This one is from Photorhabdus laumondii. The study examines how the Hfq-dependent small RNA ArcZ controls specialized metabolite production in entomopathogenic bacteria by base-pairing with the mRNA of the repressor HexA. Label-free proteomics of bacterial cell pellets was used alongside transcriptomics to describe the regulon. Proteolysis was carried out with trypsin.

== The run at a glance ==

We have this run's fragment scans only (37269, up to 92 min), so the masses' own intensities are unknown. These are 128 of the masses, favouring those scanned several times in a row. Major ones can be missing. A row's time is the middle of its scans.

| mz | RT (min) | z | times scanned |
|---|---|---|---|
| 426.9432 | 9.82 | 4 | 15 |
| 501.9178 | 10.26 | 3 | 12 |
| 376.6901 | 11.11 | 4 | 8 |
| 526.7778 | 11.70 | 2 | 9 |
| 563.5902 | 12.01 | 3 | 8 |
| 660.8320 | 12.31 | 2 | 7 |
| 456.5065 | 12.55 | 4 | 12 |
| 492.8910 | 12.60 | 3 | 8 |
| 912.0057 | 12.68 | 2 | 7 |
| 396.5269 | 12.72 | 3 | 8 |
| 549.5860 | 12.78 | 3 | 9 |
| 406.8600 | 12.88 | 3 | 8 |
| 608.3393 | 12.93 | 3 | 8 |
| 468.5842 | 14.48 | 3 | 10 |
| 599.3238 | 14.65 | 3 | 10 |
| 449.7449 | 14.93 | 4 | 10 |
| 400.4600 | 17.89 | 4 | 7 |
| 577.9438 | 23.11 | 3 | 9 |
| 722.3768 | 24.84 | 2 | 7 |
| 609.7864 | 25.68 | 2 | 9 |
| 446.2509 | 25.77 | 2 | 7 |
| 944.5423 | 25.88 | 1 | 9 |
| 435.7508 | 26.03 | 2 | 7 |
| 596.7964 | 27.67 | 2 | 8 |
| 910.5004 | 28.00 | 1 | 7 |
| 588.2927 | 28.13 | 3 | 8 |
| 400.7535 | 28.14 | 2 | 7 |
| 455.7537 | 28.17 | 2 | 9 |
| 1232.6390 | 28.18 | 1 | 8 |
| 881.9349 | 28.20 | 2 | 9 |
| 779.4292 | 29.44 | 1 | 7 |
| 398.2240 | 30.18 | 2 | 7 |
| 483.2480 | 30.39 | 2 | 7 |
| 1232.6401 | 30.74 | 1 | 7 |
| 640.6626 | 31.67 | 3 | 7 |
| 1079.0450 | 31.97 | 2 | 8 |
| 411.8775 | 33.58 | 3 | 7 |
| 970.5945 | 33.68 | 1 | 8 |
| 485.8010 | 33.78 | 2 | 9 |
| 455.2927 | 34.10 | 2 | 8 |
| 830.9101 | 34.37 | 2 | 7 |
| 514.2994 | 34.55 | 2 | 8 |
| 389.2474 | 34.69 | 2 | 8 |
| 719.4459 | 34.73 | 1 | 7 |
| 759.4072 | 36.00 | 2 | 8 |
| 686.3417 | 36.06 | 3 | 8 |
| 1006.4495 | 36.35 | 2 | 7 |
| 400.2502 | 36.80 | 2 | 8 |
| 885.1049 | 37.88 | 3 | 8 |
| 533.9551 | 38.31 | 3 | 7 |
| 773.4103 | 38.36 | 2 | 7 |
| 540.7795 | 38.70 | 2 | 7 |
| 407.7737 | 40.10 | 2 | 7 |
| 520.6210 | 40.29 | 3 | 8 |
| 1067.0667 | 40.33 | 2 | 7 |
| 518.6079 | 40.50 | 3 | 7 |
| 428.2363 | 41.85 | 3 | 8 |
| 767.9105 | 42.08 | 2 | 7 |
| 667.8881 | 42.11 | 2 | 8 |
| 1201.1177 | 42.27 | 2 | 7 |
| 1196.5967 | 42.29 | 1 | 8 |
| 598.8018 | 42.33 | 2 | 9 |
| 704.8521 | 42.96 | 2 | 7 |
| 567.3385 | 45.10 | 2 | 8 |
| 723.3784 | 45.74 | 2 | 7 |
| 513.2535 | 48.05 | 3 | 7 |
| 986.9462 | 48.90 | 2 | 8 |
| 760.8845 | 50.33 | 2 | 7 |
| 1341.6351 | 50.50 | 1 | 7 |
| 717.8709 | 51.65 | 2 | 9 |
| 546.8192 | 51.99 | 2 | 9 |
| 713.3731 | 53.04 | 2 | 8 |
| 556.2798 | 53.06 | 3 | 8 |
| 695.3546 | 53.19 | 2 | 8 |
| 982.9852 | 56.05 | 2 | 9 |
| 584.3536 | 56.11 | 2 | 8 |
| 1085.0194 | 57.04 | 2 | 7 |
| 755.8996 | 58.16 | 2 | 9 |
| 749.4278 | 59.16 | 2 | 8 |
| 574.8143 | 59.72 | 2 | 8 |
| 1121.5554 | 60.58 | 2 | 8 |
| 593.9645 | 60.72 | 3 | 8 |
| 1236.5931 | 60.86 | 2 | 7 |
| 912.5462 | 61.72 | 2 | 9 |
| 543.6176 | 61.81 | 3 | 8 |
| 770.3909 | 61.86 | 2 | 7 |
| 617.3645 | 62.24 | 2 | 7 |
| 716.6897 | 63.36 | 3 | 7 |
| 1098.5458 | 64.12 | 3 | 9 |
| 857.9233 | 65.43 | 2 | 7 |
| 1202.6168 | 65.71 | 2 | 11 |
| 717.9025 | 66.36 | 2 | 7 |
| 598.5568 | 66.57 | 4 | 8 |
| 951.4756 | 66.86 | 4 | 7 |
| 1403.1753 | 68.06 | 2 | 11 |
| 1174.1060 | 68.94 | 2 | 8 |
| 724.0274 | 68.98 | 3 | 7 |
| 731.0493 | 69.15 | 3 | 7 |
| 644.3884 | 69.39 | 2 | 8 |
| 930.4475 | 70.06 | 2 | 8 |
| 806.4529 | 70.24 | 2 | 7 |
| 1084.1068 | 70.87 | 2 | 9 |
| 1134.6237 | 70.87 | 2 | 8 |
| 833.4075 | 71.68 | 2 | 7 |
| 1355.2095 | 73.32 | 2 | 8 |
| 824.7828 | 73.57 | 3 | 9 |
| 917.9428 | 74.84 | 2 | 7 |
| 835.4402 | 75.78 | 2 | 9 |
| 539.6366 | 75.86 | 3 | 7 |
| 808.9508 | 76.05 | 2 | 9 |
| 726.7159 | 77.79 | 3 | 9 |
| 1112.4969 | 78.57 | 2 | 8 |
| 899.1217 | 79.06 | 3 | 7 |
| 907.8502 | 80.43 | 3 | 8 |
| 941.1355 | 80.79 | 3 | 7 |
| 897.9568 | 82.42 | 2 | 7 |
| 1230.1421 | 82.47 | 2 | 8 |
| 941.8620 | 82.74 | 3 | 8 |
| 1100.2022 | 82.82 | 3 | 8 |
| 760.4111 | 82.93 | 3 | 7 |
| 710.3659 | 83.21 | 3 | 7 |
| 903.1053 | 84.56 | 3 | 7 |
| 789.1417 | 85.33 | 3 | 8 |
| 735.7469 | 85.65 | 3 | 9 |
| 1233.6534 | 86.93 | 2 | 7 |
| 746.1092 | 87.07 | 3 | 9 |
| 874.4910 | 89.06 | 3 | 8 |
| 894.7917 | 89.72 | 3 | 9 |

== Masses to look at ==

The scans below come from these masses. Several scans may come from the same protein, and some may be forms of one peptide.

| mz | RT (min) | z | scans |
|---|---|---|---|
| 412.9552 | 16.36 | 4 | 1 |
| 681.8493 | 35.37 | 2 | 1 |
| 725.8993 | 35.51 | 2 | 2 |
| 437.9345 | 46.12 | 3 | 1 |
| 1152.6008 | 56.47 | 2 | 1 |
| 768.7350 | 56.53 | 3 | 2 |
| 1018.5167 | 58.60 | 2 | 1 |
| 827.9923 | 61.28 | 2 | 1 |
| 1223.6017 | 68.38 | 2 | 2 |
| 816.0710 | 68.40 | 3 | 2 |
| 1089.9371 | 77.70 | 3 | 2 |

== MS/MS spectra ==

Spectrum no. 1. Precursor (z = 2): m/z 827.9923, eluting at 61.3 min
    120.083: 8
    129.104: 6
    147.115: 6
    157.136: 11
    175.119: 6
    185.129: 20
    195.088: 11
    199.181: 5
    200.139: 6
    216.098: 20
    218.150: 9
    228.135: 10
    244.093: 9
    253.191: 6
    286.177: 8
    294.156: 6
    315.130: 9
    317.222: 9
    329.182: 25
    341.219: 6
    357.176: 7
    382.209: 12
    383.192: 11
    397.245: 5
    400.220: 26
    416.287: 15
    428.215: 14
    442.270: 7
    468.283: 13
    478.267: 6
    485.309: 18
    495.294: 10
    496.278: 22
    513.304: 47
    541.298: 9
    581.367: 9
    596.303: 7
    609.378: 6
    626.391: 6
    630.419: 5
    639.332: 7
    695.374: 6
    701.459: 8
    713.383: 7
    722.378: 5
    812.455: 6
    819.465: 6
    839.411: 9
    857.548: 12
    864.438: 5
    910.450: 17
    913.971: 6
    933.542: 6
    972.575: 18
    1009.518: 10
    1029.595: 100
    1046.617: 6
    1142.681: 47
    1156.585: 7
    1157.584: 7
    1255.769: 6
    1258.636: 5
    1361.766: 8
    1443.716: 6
Proposed sequence: unknown

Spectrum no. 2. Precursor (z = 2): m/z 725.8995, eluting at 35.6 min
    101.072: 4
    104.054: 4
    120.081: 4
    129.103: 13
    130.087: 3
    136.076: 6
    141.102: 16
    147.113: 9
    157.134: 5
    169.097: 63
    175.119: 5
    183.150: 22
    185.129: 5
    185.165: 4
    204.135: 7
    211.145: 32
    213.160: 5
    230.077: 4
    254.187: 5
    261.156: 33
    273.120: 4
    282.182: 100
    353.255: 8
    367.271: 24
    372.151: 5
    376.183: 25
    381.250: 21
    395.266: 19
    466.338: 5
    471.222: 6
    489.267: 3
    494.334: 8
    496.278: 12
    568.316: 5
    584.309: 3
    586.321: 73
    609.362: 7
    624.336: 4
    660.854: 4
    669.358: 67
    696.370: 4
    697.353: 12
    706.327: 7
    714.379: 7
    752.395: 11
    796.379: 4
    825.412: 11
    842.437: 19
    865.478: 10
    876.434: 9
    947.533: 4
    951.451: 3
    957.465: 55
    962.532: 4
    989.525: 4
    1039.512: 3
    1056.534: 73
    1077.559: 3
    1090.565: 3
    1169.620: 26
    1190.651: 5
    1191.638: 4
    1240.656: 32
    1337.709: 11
Proposed sequence: IPAIVDQQPIDGGK (0.99)
Source protein: GSH-dependent disulfide bond oxidoreductase (yfcG, A0A6L9JPB4)
Peak assignments:
101.072,imm. Q
129.103,y1-H2O
130.087,y1-NH3
141.102,internal-PA-CO
147.113,y1
157.134,internal-AI-CO
169.097,internal-PA
183.150,a2
185.129,internal-AI
185.165,internal-IV-CO
204.135,y2
211.145,b2
213.160,internal-IV
230.077,internal-DGG
254.187,a3
261.156,y3
282.182,b3
367.271,a4
372.151,internal-DQQ
376.183,y4
381.250,internal-PAIV
395.266,b4
466.338,a5
471.222,internal-VDQQ
489.267,y5
494.334,b5
496.278,internal-PAIVD
586.321,y6
609.362,b6
624.336,internal-PAIVDQ
669.358,y13 2+
696.370,y7-H2O
697.353,y7-NH3
714.379,y7
825.412,y8-NH3
842.437,y8
865.478,b8
957.465,y9
962.532,b9
1039.512,y10-NH3
1056.534,y10
1169.620,y11
1190.651,b11
1191.638,b11 iso1
1240.656,y12
1337.709,y13

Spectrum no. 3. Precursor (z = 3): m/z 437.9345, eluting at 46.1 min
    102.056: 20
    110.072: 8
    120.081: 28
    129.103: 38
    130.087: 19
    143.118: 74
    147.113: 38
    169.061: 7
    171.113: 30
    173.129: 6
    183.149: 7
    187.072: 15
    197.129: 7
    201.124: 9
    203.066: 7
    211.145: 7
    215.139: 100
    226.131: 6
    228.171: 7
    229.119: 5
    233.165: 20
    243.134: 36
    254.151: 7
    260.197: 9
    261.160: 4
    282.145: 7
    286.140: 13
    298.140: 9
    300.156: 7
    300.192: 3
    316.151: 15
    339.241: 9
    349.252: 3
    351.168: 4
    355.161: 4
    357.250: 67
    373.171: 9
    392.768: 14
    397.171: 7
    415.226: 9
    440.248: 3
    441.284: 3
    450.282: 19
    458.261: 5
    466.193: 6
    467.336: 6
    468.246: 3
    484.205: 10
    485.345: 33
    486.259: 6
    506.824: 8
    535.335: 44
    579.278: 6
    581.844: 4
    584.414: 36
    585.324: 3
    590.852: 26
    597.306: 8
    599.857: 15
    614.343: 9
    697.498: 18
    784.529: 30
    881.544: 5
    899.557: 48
Proposed sequence: LEGLDSLVKPLK (0.99)
Source protein: Cytoplasmic protein (GPY51_02960, A0A6L9JFQ5)
Peak assignments:
102.056,imm. E
129.103,y1-H2O
130.087,y1-NH3
143.118,internal-GL-CO
147.113,y1
169.061,internal-EG-H2O
171.113,internal-GL
173.129,internal-SL-CO
183.149,internal-PL-CO
187.072,internal-EG
201.124,internal-SL
203.066,internal-DS
211.145,internal-PL
215.139,a2
228.171,internal-VK
229.119,internal-LD
243.134,b2
260.197,y2
282.145,b3-H2O
286.140,internal-GLD
298.140,internal-LDS-H2O
300.156,b3
300.192,internal-SLV
316.151,internal-LDS
339.241,y3-H2O
349.252,y6 2+
357.250,y3
373.171,internal-GLDS
392.768,y7 2+
415.226,internal-DSLV
450.282,y8 2+
467.336,y4-H2O
485.345,y4
506.824,y9 2+
535.335,y10 2+
584.414,y5
590.852,y11-H2O 2+
599.857,y11 2+
697.498,y6
784.529,y7
881.544,y8-H2O
899.557,y8

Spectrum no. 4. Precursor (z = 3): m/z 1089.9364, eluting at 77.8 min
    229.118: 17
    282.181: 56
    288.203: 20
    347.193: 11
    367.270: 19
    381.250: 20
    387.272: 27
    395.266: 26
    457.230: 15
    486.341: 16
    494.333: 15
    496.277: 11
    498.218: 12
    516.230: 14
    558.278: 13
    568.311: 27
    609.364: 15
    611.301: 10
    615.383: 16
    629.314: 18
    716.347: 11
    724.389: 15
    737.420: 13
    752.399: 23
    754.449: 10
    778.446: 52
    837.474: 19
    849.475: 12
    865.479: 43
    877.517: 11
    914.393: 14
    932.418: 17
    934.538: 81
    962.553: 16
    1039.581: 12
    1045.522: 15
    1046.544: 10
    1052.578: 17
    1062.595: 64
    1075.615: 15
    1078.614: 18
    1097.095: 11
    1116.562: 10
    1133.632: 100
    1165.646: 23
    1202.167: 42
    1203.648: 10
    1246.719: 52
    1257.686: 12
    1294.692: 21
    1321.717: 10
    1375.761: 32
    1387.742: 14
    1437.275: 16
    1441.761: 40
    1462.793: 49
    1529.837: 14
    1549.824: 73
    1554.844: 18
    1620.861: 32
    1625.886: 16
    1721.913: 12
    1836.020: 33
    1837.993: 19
Compared with scan 2, this peptide measures about 1817.00 Da heavier. Recurring here: that scan's b3, b4, b5, b6 and b8.
Proposed sequence: IPAIVDQQPIDGGKPIAIFESGAILTYLAEK (0.99)
Source protein: GSH-dependent disulfide bond oxidoreductase (yfcG, A0A6L9JPB4)
Peak assignments:
282.181,b3
347.193,y3
367.270,a4
381.250,internal-PAIV
395.266,b4
494.333,b5
496.277,internal-PAIVD
568.311,internal-PIDGGK
609.364,b6
724.389,y6
737.420,b7
837.474,y7
865.479,b8
1039.581,y20 2+
1075.615,b10
1078.614,y10
1097.095,y21 2+
1165.646,y11
1202.167,y23 2+
1257.686,y24-NH3 2+
1294.692,y12
1321.717,y25-NH3 2+
1387.742,y26 2+
1437.275,y27 2+
1441.761,y13
1529.837,b15
1554.844,y14
1625.886,y15
1836.020,y17
Likely interfering peptide: LDLDTASSELAQGVYEVVLR [z=2] - b2 229.118, y2 288.203, y3 387.272, b4 457.230, y4 486.341, b5 558.278, y5 615.383, b6 629.314, b7 716.347, y6 778.446, y7 877.517, b9 932.418, y8 934.538, y9 1062.595, y10 1133.632, y11 1246.719, y12 1375.761, y13 1462.793, y14 1549.824, y15 1620.861, y16 1721.913

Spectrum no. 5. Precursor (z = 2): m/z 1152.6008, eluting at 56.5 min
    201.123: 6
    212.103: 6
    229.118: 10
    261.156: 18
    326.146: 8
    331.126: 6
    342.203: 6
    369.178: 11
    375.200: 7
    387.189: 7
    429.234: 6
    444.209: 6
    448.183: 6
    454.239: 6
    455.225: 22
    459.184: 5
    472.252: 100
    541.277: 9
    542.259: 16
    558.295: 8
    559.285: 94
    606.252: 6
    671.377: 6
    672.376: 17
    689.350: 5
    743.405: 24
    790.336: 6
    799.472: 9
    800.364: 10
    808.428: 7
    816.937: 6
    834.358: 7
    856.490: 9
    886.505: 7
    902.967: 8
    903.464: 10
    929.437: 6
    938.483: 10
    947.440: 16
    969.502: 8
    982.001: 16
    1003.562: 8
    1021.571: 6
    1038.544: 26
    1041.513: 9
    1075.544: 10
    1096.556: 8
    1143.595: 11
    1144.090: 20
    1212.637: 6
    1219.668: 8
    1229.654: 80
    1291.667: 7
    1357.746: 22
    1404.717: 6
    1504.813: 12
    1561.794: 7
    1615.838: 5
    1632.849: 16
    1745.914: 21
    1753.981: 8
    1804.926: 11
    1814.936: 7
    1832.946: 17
Proposed sequence: IDISAGDQFKPEFLAISPNNK (0.99)
Source protein: GSH-dependent disulfide bond oxidoreductase (yfcG, A0A6L9JPB4)
Peak assignments:
201.123,a2
212.103,internal-PN
229.118,b2
261.156,y2
326.146,internal-PNN
331.126,internal-SAGD
342.203,b3
375.200,y3
387.189,internal-DISA
429.234,b4
448.183,internal-GDQF
454.239,y4-H2O
455.225,y4-NH3
472.252,y4
541.277,y5-H2O
542.259,y5-NH3
558.295,y10-NH3 2+
559.285,y5
671.377,internal-PEFLAI
672.376,y6
743.405,y7
856.490,y8
902.967,y16 2+
903.464,y16 2+ iso1
929.437,b9-H2O
938.483,y17 2+
947.440,b9
982.001,y18 2+
1003.562,y9
1038.544,y19 2+
1075.544,b10
1143.595,precursor-H2O 2+
1144.090,precursor-NH3 2+
1212.637,y11-NH3
1229.654,y11
1357.746,y12
1504.813,y13
1561.794,b14
1745.914,b16
1804.926,y16
1814.936,b17-H2O
1832.946,b17

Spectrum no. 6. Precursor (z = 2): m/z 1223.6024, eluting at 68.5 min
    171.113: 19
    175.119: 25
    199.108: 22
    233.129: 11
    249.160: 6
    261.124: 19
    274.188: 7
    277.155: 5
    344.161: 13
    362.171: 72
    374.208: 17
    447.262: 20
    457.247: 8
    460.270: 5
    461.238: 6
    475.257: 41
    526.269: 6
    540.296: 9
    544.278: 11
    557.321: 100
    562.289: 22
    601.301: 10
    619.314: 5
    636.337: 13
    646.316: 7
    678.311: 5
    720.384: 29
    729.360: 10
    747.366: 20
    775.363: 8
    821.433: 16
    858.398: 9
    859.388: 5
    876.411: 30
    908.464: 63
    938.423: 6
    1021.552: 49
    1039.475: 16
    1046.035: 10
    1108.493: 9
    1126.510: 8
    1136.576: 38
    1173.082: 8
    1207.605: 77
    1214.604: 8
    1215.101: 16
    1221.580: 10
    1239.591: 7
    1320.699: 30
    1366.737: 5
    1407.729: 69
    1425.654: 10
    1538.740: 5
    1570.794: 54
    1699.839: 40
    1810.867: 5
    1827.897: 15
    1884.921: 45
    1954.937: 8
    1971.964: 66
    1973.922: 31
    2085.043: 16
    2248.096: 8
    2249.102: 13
Proposed sequence: TPYLSGQEYSIADISTYPWVR (0.99)
Source protein: GSH-dependent disulfide bond oxidoreductase (yfcG, A0A6L9JPB4)
Peak assignments:
171.113,a2
175.119,y1
199.108,b2
233.129,internal-PY-CO
249.160,internal-YL-CO
261.124,internal-PY
274.188,y2
277.155,internal-YL
344.161,b3-H2O
362.171,b3
374.208,internal-PYL
447.262,a4
457.247,b4-H2O
460.270,y3
461.238,internal-PYLS
475.257,b4
540.296,y4-NH3
544.278,b5-H2O
557.321,y4
562.289,b5
601.301,b6-H2O
619.314,b6
646.316,internal-PYLSGQ
720.384,y5
729.360,b7-H2O
747.366,b7
821.433,y6
858.398,b8-H2O
859.388,b8-NH3
876.411,b8
908.464,y7
1021.552,y8
1039.475,b9
1108.493,b10-H2O
1126.510,b10
1136.576,y9
1173.082,y20 2+
1207.605,y10
1214.604,precursor-H2O 2+
1215.101,precursor-H2O 2+ iso1
1221.580,b11-H2O
1239.591,b11
1320.699,y11
1407.729,y12
1425.654,b13
1538.740,b14
1570.794,y13
1699.839,y14
1810.867,y15-NH3
1827.897,y15
1884.921,y16
1954.937,y17-NH3
1971.964,y17
2085.043,y18
2248.096,y19
2249.102,y19 iso1

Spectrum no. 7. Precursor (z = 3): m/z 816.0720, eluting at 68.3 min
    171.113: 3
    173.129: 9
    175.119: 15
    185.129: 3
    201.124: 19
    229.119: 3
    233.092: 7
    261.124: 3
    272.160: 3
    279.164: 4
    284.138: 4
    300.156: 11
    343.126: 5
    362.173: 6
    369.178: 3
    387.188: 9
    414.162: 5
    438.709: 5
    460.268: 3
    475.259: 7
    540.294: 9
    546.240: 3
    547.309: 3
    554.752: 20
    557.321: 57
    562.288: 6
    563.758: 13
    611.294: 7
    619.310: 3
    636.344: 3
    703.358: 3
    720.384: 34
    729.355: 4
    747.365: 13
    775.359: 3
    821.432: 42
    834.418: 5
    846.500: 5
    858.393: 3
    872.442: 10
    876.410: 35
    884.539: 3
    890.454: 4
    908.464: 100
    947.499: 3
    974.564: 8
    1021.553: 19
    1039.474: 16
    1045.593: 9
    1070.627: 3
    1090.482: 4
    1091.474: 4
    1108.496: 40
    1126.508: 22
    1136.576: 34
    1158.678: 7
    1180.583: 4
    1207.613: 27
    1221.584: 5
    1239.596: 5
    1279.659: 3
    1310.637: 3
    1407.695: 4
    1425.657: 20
Same neutral mass as scan 6, at another charge and at about the same time. Shared peaks include that scan's y3, y4, y5, y6, y7, y8, y9 and y10.
Proposed sequence: TPYLSGQEYSIADISTYPWVR (0.98)
Source protein: GSH-dependent disulfide bond oxidoreductase (yfcG, A0A6L9JPB4)
Peak assignments:
171.113,a2
173.129,internal-LS-CO
175.119,y1
185.129,internal-IA
201.124,internal-LS
229.119,internal-DI
261.124,internal-PY
272.160,internal-SIA
279.164,y4 2+
284.138,internal-PW
300.156,internal-IAD
362.173,b3
387.188,internal-SIAD
460.268,y3
475.259,b4
540.294,y4-NH3
557.321,y4
562.288,b5
619.310,b6
703.358,y5-NH3
720.384,y5
729.355,b7-H2O
747.365,b7
821.432,y6
858.393,b8-H2O
876.410,b8
890.454,y7-H2O
908.464,y7
1021.553,y8
1039.474,b9
1108.496,b10-H2O
1126.508,b10
1136.576,y9
1207.613,y10
1221.584,b11-H2O
1239.596,b11
1310.637,b12
1425.657,b13

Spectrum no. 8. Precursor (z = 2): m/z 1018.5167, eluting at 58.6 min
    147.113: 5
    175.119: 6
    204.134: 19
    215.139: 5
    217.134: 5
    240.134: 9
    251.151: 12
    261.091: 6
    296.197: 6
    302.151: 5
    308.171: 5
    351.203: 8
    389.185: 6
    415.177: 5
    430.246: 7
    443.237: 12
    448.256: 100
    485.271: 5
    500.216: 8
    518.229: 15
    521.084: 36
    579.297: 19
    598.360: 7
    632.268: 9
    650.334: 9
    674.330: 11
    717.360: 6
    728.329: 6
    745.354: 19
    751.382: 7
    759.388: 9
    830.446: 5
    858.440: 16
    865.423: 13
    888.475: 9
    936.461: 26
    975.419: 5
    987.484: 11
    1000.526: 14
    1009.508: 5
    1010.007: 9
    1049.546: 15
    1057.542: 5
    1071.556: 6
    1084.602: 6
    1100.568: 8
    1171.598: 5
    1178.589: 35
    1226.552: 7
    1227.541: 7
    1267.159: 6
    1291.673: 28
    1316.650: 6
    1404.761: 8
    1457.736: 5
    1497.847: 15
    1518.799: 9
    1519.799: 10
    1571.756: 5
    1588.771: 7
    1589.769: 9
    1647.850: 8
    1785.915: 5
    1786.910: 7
Proposed sequence: MEKENLIEIANTAMPFGK (0.99)
Source protein: Cytoplasmic protein (GPY51_02960, A0A6L9JFQ5)
Peak assignments:
147.113,y1
204.134,y2
261.091,b2
302.151,internal-PFG
351.203,y3
389.185,b3
430.246,y4-H2O
448.256,y4
485.271,internal-KENL
500.216,b4-H2O
518.229,b4
579.297,y5
632.268,b5
650.334,y6
717.360,a6
728.329,b6-NH3
745.354,b6
751.382,y7
830.446,a7
858.440,b7
865.423,y8
888.475,y16 2+
936.461,y9
987.484,b8
1009.508,precursor-H2O 2+
1010.007,precursor-NH3 2+
1049.546,y10
1100.568,b9
1171.598,b10
1178.589,y11
1291.673,y12
1404.761,y13
1457.736,b13
1518.799,y14
1519.799,y14 iso1
1571.756,b14-NH3
1588.771,b14
1589.769,b14 iso1
1647.850,y15

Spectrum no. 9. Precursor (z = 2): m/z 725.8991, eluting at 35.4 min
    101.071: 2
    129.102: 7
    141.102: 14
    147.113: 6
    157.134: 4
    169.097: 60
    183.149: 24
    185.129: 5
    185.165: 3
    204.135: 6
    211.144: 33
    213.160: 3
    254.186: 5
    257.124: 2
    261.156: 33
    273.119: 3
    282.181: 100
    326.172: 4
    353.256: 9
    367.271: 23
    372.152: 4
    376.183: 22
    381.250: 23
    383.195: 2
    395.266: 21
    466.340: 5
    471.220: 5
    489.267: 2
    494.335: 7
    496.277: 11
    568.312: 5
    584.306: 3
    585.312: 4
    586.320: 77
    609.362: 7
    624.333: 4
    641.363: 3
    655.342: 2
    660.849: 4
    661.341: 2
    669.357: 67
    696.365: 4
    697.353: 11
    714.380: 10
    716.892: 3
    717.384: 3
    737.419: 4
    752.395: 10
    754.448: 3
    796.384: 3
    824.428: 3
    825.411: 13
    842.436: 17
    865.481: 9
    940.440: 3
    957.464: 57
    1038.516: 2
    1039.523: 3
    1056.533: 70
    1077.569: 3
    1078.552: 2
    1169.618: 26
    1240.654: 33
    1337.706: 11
Same precursor as scan 2 and at about the same time. The peaks in common include scan 2's y7, y8, y9, y10, y11, y12, y13 and y13 2+.
Proposed sequence: IPAIVDQQPIDGGK (0.99)
Source protein: GSH-dependent disulfide bond oxidoreductase (yfcG, A0A6L9JPB4)
Peak assignments:
101.071,imm. Q
129.102,y1-H2O
141.102,internal-PA-CO
147.113,y1
157.134,internal-AI-CO
169.097,internal-PA
183.149,a2
185.129,internal-AI
185.165,internal-IV-CO
204.135,y2
211.144,b2
213.160,internal-IV
254.186,a3
257.124,internal-QQ
261.156,y3
282.181,b3
326.172,internal-PID
367.271,a4
372.152,internal-DQQ
376.183,y4
381.250,internal-PAIV
383.195,internal-PIDG
395.266,b4
466.340,a5
471.220,internal-VDQQ
489.267,y5
494.335,b5
496.277,internal-PAIVD
568.312,y6-H2O
585.312,y11 2+
586.320,y6
609.362,b6
624.333,internal-PAIVDQ
660.849,y13-NH3 2+
661.341,y13-NH3 2+ iso1
669.357,y13 2+
696.365,y7-H2O
697.353,y7-NH3
714.380,y7
716.892,precursor-H2O 2+
717.384,precursor-NH3 2+
737.419,b7
824.428,y8-H2O
825.411,y8-NH3
842.436,y8
865.481,b8
940.440,y9-NH3
957.464,y9
1038.516,y10-H2O
1056.533,y10
1169.618,y11
1240.654,y12
1337.706,y13

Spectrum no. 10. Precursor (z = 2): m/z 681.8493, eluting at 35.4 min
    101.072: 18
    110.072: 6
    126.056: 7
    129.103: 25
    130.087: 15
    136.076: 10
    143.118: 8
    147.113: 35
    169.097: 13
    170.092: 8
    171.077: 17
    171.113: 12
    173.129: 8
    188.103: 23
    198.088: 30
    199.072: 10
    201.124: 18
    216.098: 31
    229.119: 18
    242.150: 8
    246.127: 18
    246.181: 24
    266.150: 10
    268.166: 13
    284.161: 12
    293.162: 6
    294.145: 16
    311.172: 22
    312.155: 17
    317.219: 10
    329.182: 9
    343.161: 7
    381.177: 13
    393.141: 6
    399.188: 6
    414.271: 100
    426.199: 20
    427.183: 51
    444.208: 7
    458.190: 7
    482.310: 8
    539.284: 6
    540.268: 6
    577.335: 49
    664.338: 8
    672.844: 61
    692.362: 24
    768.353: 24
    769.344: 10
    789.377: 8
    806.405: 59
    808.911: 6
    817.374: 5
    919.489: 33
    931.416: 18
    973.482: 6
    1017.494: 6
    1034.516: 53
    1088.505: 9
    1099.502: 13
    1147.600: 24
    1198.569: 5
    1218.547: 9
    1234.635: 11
Proposed sequence: QSIDLNDYPAVK (0.99)
Source protein: GSH-dependent disulfide bond oxidoreductase (yfcG, A0A6L9JPB4)
Peak assignments:
101.072,a1
129.103,y1-H2O
130.087,y1-NH3
136.076,imm. Y
143.118,internal-AV-CO
147.113,y1
169.097,internal-PA
171.113,internal-AV
173.129,internal-SI-CO
188.103,a2
198.088,b2-H2O
199.072,b2-NH3
201.124,internal-SI
216.098,b2
229.119,internal-ID
246.181,y2
268.166,internal-PAV
311.172,b3-H2O
312.155,b3-NH3
317.219,y3
329.182,b3
343.161,internal-DLN
393.141,internal-NDY
414.271,y4
426.199,b4-H2O
427.183,b4-NH3
444.208,b4
458.190,internal-DLND
539.284,b5-H2O
540.268,b5-NH3
577.335,y5
672.844,precursor-H2O 2+
692.362,y6
768.353,b7-H2O
769.344,b7-NH3
789.377,y7-NH3
806.405,y7
919.489,y8
931.416,b8-H2O
1017.494,y9-NH3
1034.516,y9
1099.502,b10-H2O
1147.600,y10
1198.569,b11-H2O
1234.635,y11

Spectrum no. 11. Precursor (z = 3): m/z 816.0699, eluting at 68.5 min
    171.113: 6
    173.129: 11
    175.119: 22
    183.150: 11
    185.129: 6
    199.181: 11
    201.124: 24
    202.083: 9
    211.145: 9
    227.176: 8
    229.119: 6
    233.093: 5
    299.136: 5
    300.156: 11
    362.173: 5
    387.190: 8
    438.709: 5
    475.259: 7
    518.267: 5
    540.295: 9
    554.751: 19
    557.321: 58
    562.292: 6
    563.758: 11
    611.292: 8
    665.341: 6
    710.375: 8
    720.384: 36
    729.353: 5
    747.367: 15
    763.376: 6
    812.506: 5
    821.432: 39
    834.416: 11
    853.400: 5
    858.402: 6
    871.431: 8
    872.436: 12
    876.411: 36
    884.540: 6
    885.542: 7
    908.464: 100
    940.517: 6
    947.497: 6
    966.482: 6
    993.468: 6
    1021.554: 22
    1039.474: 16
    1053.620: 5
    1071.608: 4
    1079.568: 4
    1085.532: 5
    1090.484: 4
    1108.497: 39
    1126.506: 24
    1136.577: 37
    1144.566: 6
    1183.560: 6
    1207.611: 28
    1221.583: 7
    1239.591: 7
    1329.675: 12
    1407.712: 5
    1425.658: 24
Same neutral mass as scan 6, at another charge and at about the same time. Shared peaks include that scan's y1, y4, y5, y6, y7, y8, y9 and y10.
Proposed sequence: TPYLSGQEYSIADISTYPWVR (0.98)
Source protein: GSH-dependent disulfide bond oxidoreductase (yfcG, A0A6L9JPB4)
Peak assignments:
171.113,a2
173.129,internal-LS-CO
175.119,y1
185.129,internal-IA
201.124,internal-LS
229.119,internal-DI
300.156,internal-IAD
362.173,b3
387.190,internal-SIAD
475.259,b4
518.267,internal-PYLSG
540.295,y4-NH3
557.321,y4
562.292,b5
720.384,y5
729.353,b7-H2O
747.367,b7
821.432,y6
858.402,b8-H2O
876.411,b8
908.464,y7
1021.554,y8
1039.474,b9
1108.497,b10-H2O
1126.506,b10
1136.577,y9
1207.611,y10
1221.583,b11-H2O
1239.591,b11
1425.658,b13

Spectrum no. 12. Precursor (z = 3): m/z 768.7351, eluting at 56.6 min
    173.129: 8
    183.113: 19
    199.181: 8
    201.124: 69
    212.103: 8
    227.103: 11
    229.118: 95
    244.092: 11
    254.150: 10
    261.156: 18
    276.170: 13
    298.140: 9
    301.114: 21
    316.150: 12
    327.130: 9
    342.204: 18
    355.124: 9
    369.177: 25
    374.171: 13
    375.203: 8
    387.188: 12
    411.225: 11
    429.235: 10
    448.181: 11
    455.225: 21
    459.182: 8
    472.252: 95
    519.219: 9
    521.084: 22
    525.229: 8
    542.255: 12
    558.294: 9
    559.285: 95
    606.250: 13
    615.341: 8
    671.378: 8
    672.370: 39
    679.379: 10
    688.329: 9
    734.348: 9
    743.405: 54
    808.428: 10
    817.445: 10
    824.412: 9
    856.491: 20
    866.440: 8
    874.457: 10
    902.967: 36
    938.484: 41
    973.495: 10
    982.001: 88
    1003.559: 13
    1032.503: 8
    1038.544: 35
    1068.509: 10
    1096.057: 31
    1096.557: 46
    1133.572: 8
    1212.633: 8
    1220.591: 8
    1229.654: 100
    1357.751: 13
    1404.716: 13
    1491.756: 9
The same neutral mass as scan 5, at another charge and at about the same time. Shared peaks include scan 5's y8, y9, y11, y12, y16 2+, y17 2+, y18 2+ and y19 2+.
Proposed sequence: IDISAGDQFKPEFLAISPNNK (0.99)
Source protein: GSH-dependent disulfide bond oxidoreductase (yfcG, A0A6L9JPB4)
Peak assignments:
201.124,a2
212.103,internal-PN
227.103,internal-PE
229.118,b2
244.092,internal-DQ
261.156,y2
276.170,internal-FK
298.140,internal-DIS-H2O
301.114,internal-GDQ
316.150,internal-DIS
342.204,b3
374.171,internal-PEF
375.203,y3
387.188,internal-DISA
411.225,b4-H2O
429.235,b4
448.181,internal-GDQF
455.225,y4-NH3
472.252,y4
542.255,y5-NH3
558.294,y10-NH3 2+
559.285,y5
671.378,internal-PEFLAI
672.370,y6
679.379,y12 2+
743.405,y7
856.491,y8
874.457,y15 2+
902.967,y16 2+
938.484,y17 2+
973.495,y18-NH3 2+
982.001,y18 2+
1003.559,y9
1038.544,y19 2+
1096.057,y20 2+
1096.557,y20 2+ iso1
1212.633,y11-NH3
1229.654,y11
1357.751,y12

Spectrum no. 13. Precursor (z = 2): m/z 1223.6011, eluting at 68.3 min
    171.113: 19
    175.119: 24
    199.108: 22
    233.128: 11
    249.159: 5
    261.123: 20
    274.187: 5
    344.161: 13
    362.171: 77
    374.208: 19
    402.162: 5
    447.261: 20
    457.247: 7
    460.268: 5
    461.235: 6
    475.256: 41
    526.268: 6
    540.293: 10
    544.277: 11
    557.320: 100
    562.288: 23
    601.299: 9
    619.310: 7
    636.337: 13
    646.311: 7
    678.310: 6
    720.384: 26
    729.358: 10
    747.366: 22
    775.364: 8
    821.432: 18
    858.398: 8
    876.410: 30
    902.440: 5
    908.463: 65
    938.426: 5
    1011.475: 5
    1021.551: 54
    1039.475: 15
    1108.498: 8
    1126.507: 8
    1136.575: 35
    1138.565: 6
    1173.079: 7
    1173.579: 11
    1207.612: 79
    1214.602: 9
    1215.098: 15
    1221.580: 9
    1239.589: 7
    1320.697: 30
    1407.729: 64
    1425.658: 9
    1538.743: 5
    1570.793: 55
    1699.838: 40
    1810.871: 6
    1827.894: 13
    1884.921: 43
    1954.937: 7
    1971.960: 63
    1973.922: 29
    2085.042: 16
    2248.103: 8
The same neutral mass as scan 11, at another charge and at about the same time. Shared peaks include scan 11's y1, y4, y5, y6, y7, y8, y9 and y10.
Proposed sequence: TPYLSGQEYSIADISTYPWVR (0.99)
Source protein: GSH-dependent disulfide bond oxidoreductase (yfcG, A0A6L9JPB4)
Peak assignments:
171.113,a2
175.119,y1
199.108,b2
233.128,internal-PY-CO
261.123,internal-PY
274.187,y2
344.161,b3-H2O
362.171,b3
374.208,internal-PYL
402.162,internal-SGQE
447.261,a4
457.247,b4-H2O
460.268,y3
461.235,internal-PYLS
475.256,b4
540.293,y4-NH3
544.277,b5-H2O
557.320,y4
562.288,b5
601.299,b6-H2O
619.310,b6
646.311,internal-PYLSGQ
720.384,y5
729.358,b7-H2O
747.366,b7
821.432,y6
858.398,b8-H2O
876.410,b8
908.463,y7
1011.475,a9
1021.551,y8
1039.475,b9
1108.498,b10-H2O
1126.507,b10
1136.575,y9
1173.079,y20 2+
1173.579,y20 2+ iso1
1207.612,y10
1214.602,precursor-H2O 2+
1215.098,precursor-NH3 2+
1221.580,b11-H2O
1239.589,b11
1320.697,y11
1407.729,y12
1425.658,b13
1538.743,b14
1570.793,y13
1699.838,y14
1810.871,y15-NH3
1827.894,y15
1884.921,y16
1954.937,y17-NH3
1971.960,y17
2085.042,y18
2248.103,y19

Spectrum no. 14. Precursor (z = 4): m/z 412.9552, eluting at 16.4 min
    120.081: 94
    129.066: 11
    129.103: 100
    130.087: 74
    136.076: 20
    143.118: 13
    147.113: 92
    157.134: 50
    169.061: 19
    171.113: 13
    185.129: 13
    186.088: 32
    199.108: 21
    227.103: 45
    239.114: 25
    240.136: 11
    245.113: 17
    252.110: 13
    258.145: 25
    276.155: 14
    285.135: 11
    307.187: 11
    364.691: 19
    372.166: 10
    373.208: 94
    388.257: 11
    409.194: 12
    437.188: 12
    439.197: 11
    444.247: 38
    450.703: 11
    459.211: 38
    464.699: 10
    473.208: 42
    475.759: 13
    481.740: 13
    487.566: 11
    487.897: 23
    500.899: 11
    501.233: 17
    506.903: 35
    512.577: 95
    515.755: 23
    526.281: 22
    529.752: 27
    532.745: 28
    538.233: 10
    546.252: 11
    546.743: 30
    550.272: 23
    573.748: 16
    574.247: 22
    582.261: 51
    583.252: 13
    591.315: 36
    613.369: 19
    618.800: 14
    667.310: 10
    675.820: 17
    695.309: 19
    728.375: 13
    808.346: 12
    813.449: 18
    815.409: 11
Proposed sequence: LGQNHHFSHFAPEK (0.99)
Source protein: GSH-dependent disulfide bond oxidoreductase (yfcG, A0A6L9JPB4)
Peak assignments:
120.081,imm. F
129.103,y1-H2O
130.087,y1-NH3
143.118,a2
147.113,y1
171.113,b2
186.088,internal-GQ
199.108,internal-PE-CO
227.103,internal-PE
252.110,internal-NH
258.145,y2-H2O
276.155,y2
285.135,internal-HF
364.691,y6 2+
372.166,internal-HFS
373.208,y3
409.194,b7-NH3 2+
437.188,internal-GQNH
444.247,y4
481.740,y8 2+
512.577,y13 3+
529.752,b9 2+
550.272,b5
591.315,y5
618.800,y10 2+
667.310,y11-NH3 2+
675.820,y11 2+
728.375,y6
815.409,y7

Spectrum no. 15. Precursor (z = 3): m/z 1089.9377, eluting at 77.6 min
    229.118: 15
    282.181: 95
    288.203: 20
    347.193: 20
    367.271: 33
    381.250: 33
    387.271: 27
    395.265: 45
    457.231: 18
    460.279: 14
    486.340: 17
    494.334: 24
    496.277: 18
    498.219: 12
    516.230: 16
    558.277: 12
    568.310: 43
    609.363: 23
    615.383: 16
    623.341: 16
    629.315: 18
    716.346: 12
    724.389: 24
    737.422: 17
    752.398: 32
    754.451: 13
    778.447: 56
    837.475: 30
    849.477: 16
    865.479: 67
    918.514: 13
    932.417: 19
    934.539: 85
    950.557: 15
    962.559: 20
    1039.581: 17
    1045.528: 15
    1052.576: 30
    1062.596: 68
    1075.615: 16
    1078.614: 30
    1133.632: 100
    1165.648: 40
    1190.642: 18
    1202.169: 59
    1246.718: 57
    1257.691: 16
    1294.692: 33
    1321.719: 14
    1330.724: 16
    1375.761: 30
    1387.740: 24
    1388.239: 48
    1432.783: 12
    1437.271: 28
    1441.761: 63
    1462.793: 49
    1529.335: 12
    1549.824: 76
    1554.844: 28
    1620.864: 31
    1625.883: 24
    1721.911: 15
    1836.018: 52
Same precursor as scan 4 and at about the same time. Recurring here: scan 4's y13, y14, y15, y17, y20 2+, y23 2+, y26 2+ and y27 2+.
Proposed sequence: IPAIVDQQPIDGGKPIAIFESGAILTYLAEK (0.99)
Source protein: GSH-dependent disulfide bond oxidoreductase (yfcG, A0A6L9JPB4)
Peak assignments:
282.181,b3
347.193,y3
367.271,a4
381.250,internal-PAIV
395.265,b4
460.279,y4
494.334,b5
496.277,internal-PAIVD
568.310,internal-PIDGGK
609.363,b6
623.341,y5
724.389,y6
737.422,b7
837.475,y7
865.479,b8
918.514,y17 2+
950.557,y8
1039.581,y20 2+
1075.615,b10
1078.614,y10
1165.648,y11
1190.642,b11
1202.169,y23 2+
1257.691,y24-NH3 2+
1294.692,y12
1321.719,y25-NH3 2+
1387.740,y26 2+
1388.239,y26 2+ iso1
1432.783,b14
1437.271,y27 2+
1441.761,y13
1529.335,y29 2+
1554.844,y14
1625.883,y15
1836.018,y17
Likely interfering peptide: LDLDTASSELAQGVYEVVLR [z=2] - b2 229.118, y2 288.203, y3 387.271, b4 457.231, y4 486.340, b5 558.277, y5 615.383, b6 629.315, b7 716.346, y6 778.447, b9 932.417, y8 934.539, y9 1062.596, y10 1133.632, y11 1246.718, y12 1375.761, y13 1462.793, y14 1549.824, y15 1620.864, y16 1721.911

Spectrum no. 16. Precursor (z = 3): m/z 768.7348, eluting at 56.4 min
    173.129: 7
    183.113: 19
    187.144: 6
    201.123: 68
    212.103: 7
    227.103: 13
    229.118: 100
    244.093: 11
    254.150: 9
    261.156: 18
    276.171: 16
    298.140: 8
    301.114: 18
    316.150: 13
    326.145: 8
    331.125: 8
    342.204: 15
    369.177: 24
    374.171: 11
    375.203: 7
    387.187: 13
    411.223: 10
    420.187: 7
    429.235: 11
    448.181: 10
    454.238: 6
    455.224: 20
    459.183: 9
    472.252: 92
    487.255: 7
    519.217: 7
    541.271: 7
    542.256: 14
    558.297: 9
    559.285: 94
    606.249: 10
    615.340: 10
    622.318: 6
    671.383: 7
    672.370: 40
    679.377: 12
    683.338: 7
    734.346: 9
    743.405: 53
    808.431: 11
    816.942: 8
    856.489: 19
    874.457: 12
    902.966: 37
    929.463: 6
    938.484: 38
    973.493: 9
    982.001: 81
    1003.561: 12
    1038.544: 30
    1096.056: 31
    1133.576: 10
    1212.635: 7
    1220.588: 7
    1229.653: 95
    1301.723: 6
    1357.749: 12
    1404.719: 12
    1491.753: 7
The same precursor as scan 12 and at about the same time. Recurring here: scan 12's y12, y12 2+, y15 2+, y16 2+, y17 2+, y18 2+, y19 2+ and y20 2+.
Proposed sequence: IDISAGDQFKPEFLAISPNNK (0.99)
Source protein: GSH-dependent disulfide bond oxidoreductase (yfcG, A0A6L9JPB4)
Peak assignments:
201.123,a2
212.103,internal-PN
227.103,internal-PE
229.118,b2
244.093,internal-DQ
261.156,y2
276.171,internal-FK
298.140,internal-DIS-H2O
301.114,internal-GDQ
316.150,internal-DIS
326.145,internal-PNN
331.125,internal-SAGD
342.204,b3
374.171,internal-PEF
375.203,y3
387.187,internal-DISA
411.223,b4-H2O
429.235,b4
448.181,internal-GDQF
454.238,y4-H2O
455.224,y4-NH3
472.252,y4
487.255,internal-PEFL
541.271,y5-H2O
542.256,y5-NH3
558.297,y10-NH3 2+
559.285,y5
671.383,internal-PEFLAI
672.370,y6
679.377,y12 2+
743.405,y7
856.489,y8
874.457,y15 2+
902.966,y16 2+
938.484,y17 2+
973.493,y18-NH3 2+
982.001,y18 2+
1003.561,y9
1038.544,y19 2+
1096.056,y20 2+
1212.635,y11-NH3
1229.653,y11
1357.749,y12

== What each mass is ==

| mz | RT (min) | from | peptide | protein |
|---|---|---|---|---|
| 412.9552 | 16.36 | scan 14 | LGQNHHFSHFAPEK | yfcG |
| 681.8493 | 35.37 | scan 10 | QSIDLNDYPAVK | yfcG |
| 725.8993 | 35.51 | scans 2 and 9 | IPAIVDQQPIDGGK | yfcG |
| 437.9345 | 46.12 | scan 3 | LEGLDSLVKPLK | Cytoplasmic protein (A0A6L9JFQ5) |
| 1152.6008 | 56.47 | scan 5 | IDISAGDQFKPEFLAISPNNK | yfcG |
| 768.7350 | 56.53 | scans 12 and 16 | IDISAGDQFKPEFLAISPNNK | yfcG |
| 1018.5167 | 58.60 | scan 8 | MEKENLIEIANTAMPFGK | Cytoplasmic protein (A0A6L9JFQ5) |
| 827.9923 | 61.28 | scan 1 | unknown | - |
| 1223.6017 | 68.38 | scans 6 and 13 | TPYLSGQEYSIADISTYPWVR | yfcG |
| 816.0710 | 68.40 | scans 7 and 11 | TPYLSGQEYSIADISTYPWVR | yfcG |
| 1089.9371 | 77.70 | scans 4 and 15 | IPAIVDQQPIDGGKPIAIFESGAILTYLAEK | yfcG |

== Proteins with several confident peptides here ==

- Scans 2, 4, 5, 6, 7, 9, 10, 11, 12, 13, 14, 15 and 16: 6 peptides of GSH-dependent disulfide bond oxidoreductase (yfcG, A0A6L9JPB4). These scans cover residues 31-82, 112-125, 151-171 and 176-187 of its 206 residues.
- Scans 3 and 8: 2 peptides of Cytoplasmic protein (GPY51_02960, A0A6L9JFQ5). These scans cover residues 1-18 and 58-69 of its 71 residues.